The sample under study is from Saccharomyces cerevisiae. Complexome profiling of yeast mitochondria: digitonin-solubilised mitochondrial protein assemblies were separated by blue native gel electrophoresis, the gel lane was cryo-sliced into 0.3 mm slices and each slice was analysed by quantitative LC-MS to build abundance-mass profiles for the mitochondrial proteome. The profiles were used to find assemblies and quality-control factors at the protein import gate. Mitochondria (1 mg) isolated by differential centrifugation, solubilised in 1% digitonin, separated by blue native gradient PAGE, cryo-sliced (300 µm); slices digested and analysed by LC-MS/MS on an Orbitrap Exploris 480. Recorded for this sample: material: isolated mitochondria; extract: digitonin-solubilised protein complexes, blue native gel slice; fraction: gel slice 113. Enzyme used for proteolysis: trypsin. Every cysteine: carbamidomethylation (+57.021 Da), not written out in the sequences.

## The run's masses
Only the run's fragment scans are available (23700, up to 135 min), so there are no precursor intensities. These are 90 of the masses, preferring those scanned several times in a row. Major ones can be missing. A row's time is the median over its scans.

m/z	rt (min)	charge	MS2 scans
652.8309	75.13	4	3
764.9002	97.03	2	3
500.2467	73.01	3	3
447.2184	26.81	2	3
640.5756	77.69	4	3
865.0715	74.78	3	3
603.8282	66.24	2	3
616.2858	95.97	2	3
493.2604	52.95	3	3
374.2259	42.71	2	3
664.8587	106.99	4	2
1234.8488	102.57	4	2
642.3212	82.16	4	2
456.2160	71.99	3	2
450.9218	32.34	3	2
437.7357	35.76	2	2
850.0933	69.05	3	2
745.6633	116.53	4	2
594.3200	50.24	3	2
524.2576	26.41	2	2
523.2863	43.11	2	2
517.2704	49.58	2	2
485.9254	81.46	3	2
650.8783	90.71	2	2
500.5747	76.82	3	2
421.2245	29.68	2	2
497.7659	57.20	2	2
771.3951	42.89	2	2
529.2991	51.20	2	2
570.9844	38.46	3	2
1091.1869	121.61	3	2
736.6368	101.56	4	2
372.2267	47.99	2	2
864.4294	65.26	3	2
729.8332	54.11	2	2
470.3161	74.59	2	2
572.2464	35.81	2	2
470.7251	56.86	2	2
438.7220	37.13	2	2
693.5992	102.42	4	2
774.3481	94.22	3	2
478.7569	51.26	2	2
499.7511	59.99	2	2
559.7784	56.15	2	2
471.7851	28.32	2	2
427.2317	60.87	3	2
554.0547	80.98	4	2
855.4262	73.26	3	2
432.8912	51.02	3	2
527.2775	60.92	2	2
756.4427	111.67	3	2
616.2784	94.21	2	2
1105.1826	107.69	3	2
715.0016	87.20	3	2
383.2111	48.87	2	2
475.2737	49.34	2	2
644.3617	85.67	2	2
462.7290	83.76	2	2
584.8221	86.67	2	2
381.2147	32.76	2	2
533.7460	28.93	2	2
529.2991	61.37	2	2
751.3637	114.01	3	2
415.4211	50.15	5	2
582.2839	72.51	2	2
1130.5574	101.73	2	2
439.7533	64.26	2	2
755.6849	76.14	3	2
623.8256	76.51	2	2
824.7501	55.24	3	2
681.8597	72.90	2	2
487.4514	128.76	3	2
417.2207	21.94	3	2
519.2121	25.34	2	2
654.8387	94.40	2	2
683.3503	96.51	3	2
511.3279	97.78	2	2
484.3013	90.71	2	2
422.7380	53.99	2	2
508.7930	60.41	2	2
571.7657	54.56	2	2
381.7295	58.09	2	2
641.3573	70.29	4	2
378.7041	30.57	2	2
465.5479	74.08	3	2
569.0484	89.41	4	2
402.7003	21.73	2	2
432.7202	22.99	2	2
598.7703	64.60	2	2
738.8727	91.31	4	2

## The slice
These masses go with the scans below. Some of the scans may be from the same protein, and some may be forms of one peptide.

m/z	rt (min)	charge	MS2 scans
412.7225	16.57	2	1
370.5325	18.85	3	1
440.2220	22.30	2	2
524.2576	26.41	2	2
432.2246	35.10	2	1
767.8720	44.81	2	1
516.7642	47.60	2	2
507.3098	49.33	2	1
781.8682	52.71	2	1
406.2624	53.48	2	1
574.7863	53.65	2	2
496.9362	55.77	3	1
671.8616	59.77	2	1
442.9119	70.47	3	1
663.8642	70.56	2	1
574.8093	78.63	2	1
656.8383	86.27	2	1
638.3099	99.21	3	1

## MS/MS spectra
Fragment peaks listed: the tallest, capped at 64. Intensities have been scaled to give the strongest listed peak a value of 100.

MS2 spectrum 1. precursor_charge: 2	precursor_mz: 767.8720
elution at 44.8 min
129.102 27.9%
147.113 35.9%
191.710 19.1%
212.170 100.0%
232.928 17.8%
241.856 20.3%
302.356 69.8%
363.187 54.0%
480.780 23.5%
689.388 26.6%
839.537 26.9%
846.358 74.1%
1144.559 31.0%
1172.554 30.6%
Proposed sequence: SGSDREVDINVSEK (60%)
Assignments: y1 147.113, y3 363.187, y6 689.388, b8 846.358, b11 1172.554, y1-H2O 129.102, a11 1144.559

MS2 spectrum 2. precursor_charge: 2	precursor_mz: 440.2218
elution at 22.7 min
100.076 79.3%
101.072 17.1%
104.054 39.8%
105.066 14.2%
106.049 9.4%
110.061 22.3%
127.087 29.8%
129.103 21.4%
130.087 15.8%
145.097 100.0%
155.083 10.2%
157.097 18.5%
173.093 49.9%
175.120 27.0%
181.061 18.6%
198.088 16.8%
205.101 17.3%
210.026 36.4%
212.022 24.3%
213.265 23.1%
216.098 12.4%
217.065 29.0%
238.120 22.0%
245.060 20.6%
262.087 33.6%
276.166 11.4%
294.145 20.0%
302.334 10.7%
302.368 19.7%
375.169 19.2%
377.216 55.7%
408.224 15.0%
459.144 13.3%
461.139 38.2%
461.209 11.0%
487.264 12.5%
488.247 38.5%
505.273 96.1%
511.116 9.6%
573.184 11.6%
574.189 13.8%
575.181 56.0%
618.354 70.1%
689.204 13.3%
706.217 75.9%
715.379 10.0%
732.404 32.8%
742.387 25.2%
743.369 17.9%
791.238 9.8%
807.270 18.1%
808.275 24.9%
Proposed sequence: M(+15.99)NLQTTR (99%)
Assignments: y1 175.120, y2 276.166, y3 377.216, y4 505.273, y5 618.354, y6 732.404, b2 262.087, b3 375.169, y4-H2O 487.264, y4-NH3 488.247, y6-NH3 715.379, b2-CH4SO 198.088, b2-NH3 245.060, precursor-CH4SO^2+ 408.224, immonium Q 101.072, immonium M 104.054

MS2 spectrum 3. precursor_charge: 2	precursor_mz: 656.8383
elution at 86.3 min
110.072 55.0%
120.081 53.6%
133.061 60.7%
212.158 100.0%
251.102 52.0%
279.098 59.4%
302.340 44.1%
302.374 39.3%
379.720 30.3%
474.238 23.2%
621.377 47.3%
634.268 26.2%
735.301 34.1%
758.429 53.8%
Proposed sequence: DYLYHIYGLR (90%)
Assignments: y5 621.377, y6 758.429, y6^2+ 379.720, b2 279.098, a2 251.102, immonium H 110.072

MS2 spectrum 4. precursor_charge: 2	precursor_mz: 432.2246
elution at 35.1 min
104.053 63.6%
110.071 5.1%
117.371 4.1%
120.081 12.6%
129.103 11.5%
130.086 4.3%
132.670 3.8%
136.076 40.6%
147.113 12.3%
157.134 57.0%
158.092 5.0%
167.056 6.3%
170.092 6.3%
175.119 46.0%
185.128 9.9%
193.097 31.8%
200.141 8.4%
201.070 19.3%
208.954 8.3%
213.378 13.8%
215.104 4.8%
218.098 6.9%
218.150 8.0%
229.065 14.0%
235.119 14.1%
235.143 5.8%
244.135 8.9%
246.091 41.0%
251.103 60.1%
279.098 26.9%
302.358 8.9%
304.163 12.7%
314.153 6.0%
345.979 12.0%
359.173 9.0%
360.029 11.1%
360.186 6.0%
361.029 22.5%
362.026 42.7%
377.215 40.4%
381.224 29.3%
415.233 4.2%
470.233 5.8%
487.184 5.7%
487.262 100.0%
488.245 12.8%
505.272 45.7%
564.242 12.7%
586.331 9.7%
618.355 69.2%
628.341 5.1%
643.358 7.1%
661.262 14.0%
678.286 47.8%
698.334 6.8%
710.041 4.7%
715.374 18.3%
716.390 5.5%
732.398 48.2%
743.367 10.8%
Compared with scan 2, the neutral mass is about 15.99 Da lighter. The peaks in common include that scan's y1, y3, y4, y5 and y6. Shifted by that mass: that scan's b2 to 246.091, b3 to 359.173.
Proposed sequence: MNLQTTR (99%)
Assignments: y1 175.119, y3 377.215, y4 505.272, y5 618.355, y6 732.398, b2 246.091, b3 359.173, y1-NH3 158.092, y3-NH3 360.186, y4-H2O 487.262, y4-NH3 488.245, y4-H2O^2+ 244.135, y6-NH3 715.374, b2-NH3 229.065, a2 218.098, immonium M 104.053

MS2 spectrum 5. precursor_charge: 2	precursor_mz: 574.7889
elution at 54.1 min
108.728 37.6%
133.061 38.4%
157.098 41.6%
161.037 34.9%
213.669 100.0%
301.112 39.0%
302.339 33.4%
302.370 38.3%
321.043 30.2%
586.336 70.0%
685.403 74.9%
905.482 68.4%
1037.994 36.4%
Proposed sequence: DQGYVLSPGGR (90%)
Assignments: y6 586.336, y7 685.403, y9 905.482, b3 301.112

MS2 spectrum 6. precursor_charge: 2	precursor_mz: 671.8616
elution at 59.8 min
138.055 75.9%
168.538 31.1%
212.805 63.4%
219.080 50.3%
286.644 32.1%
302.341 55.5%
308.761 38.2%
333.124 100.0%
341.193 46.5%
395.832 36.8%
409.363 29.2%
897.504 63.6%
Proposed sequence: AM(+15.99)NITTQLLHGK (90%)
Assignments: y3 341.193, y8 897.504, b2 219.080, b3 333.124

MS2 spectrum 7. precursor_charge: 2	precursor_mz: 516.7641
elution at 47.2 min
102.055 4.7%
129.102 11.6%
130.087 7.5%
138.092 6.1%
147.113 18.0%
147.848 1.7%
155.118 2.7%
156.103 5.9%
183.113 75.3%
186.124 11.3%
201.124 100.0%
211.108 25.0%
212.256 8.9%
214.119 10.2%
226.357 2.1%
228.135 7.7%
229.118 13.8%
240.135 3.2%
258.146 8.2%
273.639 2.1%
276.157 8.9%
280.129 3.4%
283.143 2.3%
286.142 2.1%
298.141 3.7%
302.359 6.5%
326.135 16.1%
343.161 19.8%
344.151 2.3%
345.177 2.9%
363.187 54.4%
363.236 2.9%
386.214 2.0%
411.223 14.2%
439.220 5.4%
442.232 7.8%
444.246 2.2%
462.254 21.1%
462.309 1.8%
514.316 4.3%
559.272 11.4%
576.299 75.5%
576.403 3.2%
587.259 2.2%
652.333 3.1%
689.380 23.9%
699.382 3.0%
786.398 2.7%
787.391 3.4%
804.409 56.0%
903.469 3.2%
Proposed sequence: EVDINVSEK (99%)
Assignments: y1 147.113, y2 276.157, y3 363.187, y4 462.254, y5 576.299, y6 689.380, y7 804.409, y8 903.469, b2 229.118, y1-H2O 129.102, y1-NH3 130.087, y2-H2O 258.146, y3-H2O 345.177, y4-H2O 444.246, y5-NH3 559.272, y7-H2O 786.398, y7-NH3 787.391, b2-H2O 211.108, b3-H2O 326.135, b4-H2O 439.220, b6-H2O 652.333, a1 102.055, a2 201.124, int(NV-CO) 186.124, int(NV) 214.119, int(IN) 228.135, int(DIN) 343.161, int(VDIN) 442.232

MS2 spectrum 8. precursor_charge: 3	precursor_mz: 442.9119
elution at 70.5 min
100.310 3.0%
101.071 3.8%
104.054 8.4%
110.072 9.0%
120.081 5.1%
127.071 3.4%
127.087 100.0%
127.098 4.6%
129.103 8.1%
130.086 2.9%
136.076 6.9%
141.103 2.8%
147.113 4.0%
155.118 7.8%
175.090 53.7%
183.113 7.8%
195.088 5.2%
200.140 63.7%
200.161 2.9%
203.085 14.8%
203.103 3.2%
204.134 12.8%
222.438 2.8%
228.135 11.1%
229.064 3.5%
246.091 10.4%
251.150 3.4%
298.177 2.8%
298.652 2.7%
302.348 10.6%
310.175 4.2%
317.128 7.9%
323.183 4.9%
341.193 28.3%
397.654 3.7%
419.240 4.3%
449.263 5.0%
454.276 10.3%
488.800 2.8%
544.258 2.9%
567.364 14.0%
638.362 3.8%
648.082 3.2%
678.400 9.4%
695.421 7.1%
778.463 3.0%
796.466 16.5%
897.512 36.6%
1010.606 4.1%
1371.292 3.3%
Against scan 6, the neutral mass is about 15.99 Da lighter. Recurring here: scan 6's y3 and y8. Shifted by that mass: that scan's b2 to 203.085, b3 to 317.128.
Proposed sequence: AMNITTQLLHGK (99%)
Assignments: y1 147.113, y2 204.134, y3 341.193, y4 454.276, y5 567.364, y6 695.421, y7 796.466, y8 897.512, y8^2+ 449.263, y9 1010.606, b2 203.085, b3 317.128, y1-H2O 129.103, y1-NH3 130.086, y3-H2O 323.183, y6-NH3 678.400, y7-H2O 778.463, a2 175.090, int(HG) 195.088, int(NI-CO) 200.140, int(TT) 203.103, int(NI) 228.135, int(MN) 246.091, int(LH) 251.150, immonium Q 101.071, immonium M 104.054, immonium H 110.072

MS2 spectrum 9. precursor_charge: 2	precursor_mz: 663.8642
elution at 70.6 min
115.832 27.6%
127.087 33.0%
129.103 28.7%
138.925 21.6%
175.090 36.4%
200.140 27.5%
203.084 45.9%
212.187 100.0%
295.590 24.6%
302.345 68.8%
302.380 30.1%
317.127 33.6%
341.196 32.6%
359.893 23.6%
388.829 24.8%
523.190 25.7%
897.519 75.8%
Same neutral mass as scan 8, in a different charge state and at about the same time. Recurring here: scan 8's b2, b3, y3 and y8.
Proposed sequence: AMNITTQLLHGK (90%)
Assignments: y3 341.196, y8 897.519, b2 203.084, b3 317.127, y1-H2O 129.103, a2 175.090

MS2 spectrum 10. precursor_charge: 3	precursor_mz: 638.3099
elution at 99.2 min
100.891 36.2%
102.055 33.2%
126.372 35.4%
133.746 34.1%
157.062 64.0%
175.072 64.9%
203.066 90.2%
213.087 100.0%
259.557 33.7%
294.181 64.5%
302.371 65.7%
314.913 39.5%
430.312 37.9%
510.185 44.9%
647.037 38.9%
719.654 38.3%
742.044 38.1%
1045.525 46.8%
Proposed sequence: SDSDSLSRDDISDLLFK (40%)
Assignments: y2 294.181, b2 203.066, a2 175.072

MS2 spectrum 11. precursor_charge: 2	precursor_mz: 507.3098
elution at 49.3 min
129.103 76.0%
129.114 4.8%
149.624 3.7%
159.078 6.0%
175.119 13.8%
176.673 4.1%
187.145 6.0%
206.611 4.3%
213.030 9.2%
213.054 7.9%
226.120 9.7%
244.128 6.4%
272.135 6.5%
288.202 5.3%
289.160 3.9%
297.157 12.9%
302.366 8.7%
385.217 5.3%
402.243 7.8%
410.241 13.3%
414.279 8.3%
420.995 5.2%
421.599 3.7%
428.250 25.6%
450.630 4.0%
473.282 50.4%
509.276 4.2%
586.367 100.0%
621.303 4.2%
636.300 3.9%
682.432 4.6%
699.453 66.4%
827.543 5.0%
Proposed sequence: ADKLIALNR (99%)
Assignments: y1 175.119, y2 289.160, y3 402.243, y4 473.282, y5 586.367, y6 699.453, y7 827.543, y7^2+ 414.279, b4 428.250, y2-NH3 272.135, y3-NH3 385.217, y6-NH3 682.432, b3-H2O 297.157, b4-H2O 410.241, a2 159.078, int(DK) 244.128, immonium R 129.114

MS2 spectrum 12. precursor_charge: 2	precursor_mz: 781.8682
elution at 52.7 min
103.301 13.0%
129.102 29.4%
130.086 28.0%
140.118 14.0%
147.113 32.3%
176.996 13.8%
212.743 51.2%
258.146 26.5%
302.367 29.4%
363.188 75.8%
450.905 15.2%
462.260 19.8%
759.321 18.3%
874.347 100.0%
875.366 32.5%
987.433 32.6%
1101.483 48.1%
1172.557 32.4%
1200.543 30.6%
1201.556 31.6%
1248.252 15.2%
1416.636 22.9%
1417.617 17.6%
Proposed sequence: (+27.99)-SGSDREVDINVSEK (20%); SGS(+27.99)DREVDINVSEK (10%); S(+27.99)GSDREVDINVSEK (5%)
These differ only in where the modification sits.
Assignments under the best match: y1 147.113, y3 363.188, y4 462.260, b7 759.321, b8 874.347, b9 987.433, b10 1101.483, b11 1200.543, b13 1416.636, y1-H2O 129.102, y1-NH3 130.086, y2-H2O 258.146, a11 1172.557, b11 isotope 1201.556

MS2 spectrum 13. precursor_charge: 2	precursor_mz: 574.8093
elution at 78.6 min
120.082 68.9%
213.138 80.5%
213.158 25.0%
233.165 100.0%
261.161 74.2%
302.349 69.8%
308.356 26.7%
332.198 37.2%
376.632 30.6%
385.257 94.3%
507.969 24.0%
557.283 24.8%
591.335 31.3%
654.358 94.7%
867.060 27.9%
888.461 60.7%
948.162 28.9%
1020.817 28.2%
Proposed sequence: FIAYPGDPLR (90%)
Assignments: y3 385.257, y6 654.358, y8 888.461, b2 261.161, b3 332.198, a2 233.165, immonium F 120.082

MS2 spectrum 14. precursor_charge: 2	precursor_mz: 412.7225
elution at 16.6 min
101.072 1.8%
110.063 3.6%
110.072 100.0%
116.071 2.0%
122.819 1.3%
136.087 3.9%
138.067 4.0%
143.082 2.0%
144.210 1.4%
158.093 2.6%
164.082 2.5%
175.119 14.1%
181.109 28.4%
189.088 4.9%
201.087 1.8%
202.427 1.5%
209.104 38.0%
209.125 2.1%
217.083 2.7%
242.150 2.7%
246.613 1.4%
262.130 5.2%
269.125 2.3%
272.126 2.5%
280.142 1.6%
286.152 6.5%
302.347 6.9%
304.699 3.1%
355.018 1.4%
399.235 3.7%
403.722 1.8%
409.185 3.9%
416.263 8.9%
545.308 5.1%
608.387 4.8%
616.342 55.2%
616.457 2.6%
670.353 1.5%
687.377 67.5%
Proposed sequence: HAAELQR (99%)
Assignments: y1 175.119, y3 416.263, y4 545.308, y5 616.342, y6 687.377, b2 209.104, b3 280.142, b4 409.185, y1-NH3 158.093, y2-NH3 286.152, y3-NH3 399.235, y6-NH3 670.353, b3-H2O 262.130, a2 181.109, precursor-H2O^2+ 403.722, int(AA) 143.082, int(AE) 201.087, int(LQ) 242.150, int(AAE) 272.126, immonium Q 101.072, immonium H 110.072

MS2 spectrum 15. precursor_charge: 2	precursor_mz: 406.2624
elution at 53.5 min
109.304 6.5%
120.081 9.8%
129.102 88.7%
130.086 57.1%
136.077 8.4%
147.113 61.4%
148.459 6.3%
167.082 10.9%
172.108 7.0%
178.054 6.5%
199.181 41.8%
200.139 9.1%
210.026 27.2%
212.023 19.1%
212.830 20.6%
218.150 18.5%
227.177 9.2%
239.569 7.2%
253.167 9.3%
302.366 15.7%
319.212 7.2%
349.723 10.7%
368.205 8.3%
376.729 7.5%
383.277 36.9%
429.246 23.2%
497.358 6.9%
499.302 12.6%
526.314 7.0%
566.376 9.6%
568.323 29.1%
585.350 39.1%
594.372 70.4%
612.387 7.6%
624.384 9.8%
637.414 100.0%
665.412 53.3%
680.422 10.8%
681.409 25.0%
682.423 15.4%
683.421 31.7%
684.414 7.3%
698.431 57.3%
Proposed sequence: LLRPNAK (98%)
Assignments: y1 147.113, y2 218.150, y4 429.246, y5 585.350, y6 698.431, y6^2+ 349.723, b2 227.177, b3 383.277, b5 594.372, b6 665.412, y1-H2O 129.102, y1-NH3 130.086, y2-H2O 200.139, y5-NH3 568.323, y6-NH3 681.409, a2 199.181, a5 566.376, a6 637.414, int(RPN) 368.205

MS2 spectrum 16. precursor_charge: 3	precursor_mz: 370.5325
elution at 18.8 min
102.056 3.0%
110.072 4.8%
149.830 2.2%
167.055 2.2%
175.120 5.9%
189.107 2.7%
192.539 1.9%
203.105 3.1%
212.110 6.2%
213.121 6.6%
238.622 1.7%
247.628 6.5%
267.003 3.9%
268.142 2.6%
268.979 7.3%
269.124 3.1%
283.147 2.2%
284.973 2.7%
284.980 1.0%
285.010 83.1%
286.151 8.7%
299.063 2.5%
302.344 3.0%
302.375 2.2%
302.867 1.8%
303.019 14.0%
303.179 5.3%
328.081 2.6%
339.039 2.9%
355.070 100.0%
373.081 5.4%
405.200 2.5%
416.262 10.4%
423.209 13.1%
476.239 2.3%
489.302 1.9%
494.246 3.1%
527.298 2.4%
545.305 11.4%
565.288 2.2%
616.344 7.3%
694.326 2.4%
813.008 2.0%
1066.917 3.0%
Against scan 14, the neutral mass is about 285.15 Da heavier. Recurring here: scan 14's y1, y3, y4 and y5. Shifted by that mass: that scan's b2 to 494.246 (b4 here), b3 to 565.288 (b5 here), b4 to 694.326 (b6 here).
Proposed sequence: ERHAAELQR (99%)
Assignments: y1 175.120, y2 303.179, y3 416.262, y4 545.305, y5 616.344, b2 286.151, b3 423.209, b3^2+ 212.110, b4 494.246, b4^2+ 247.628, b5 565.288, b5^2+ 283.147, b6 694.326, y4-H2O 527.298, b2-H2O 268.142, b2-NH3 269.124, b3-H2O 405.200, b3-H2O^2+ 203.105, b4-H2O 476.239, b4-H2O^2+ 238.622, a1 102.056, immonium H 110.072

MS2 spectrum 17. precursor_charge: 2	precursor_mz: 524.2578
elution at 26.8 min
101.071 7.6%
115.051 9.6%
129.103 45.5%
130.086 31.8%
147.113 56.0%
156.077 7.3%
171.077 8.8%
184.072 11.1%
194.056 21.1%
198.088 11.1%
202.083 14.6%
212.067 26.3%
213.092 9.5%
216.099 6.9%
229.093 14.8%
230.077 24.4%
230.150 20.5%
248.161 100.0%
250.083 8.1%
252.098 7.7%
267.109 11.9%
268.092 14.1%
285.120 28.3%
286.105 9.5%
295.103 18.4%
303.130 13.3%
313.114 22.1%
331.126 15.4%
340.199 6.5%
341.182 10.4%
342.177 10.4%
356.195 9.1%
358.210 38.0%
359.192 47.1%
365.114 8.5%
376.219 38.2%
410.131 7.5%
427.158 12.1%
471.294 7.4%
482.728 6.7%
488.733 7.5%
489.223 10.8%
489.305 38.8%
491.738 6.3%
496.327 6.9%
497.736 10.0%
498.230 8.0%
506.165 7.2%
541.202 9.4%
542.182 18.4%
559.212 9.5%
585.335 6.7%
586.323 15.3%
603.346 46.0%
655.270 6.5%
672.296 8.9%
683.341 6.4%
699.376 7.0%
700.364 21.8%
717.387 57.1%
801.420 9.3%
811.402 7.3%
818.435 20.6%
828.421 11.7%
Proposed sequence: not identified

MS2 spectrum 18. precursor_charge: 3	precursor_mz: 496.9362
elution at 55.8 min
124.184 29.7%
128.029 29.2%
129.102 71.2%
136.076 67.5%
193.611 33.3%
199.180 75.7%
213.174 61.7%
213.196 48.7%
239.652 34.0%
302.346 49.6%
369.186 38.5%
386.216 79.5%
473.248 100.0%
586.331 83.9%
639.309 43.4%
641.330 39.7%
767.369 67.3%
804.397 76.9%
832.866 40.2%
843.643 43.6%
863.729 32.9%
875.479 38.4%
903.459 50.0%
Proposed sequence: ALRDQGYVLSPGGR (90%)
Assignments: y4 386.216, y4^2+ 193.611, y5 473.248, y6 586.331, b6 641.330, b7 804.397, b8 903.459, y4-NH3 369.186, a8 875.479, immonium Y 136.076

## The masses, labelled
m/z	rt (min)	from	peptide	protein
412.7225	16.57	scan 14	HAAELQR	MRP20
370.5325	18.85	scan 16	ERHAAELQR	MRP20
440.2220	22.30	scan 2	M(+15.99)NLQTTR	MRP20
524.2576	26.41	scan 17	not assigned	-
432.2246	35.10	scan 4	MNLQTTR	MRP20
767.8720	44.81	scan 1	SGSDREVDINVSEK (uncertain)	MRP20, if the peptide is right
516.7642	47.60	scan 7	EVDINVSEK	MRP20
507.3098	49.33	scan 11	ADKLIALNR	MRP20
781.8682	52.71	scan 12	(+27.99)-SGSDREVDINVSEK (only a guess)	MRP20, if the peptide is right
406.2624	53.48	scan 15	LLRPNAK	MRP20
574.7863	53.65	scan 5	DQGYVLSPGGR	SEN34
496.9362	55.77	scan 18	ALRDQGYVLSPGGR	SEN34
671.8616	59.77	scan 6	AM(+15.99)NITTQLLHGK	MRP20
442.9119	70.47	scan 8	AMNITTQLLHGK	MRP20
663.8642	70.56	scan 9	AMNITTQLLHGK	MRP20
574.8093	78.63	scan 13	FIAYPGDPLR	SEN34
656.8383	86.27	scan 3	DYLYHIYGLR	MRP20
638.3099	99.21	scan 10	SDSDSLSRDDISDLLFK (only a guess)	SEN34, if the peptide is right

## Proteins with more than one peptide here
- Scans 2, 3, 4, 6, 7, 8, 9, 11, 14, 15 and 16: 8 peptides of Large ribosomal subunit protein uL23m (MRP20, P32387). These scans cover residues 53-61, 93-99, 120-141, 145-151 and 240-257 of its 263 residues. Scans 1 and 12 may belong here too.
- Scans 5, 13 and 18: 3 peptides of tRNA-splicing endonuclease subunit SEN34 (SEN34, P39707). These scans cover residues 188-201 and 206-215 of its 275 residues. Scan 10 may belong here too.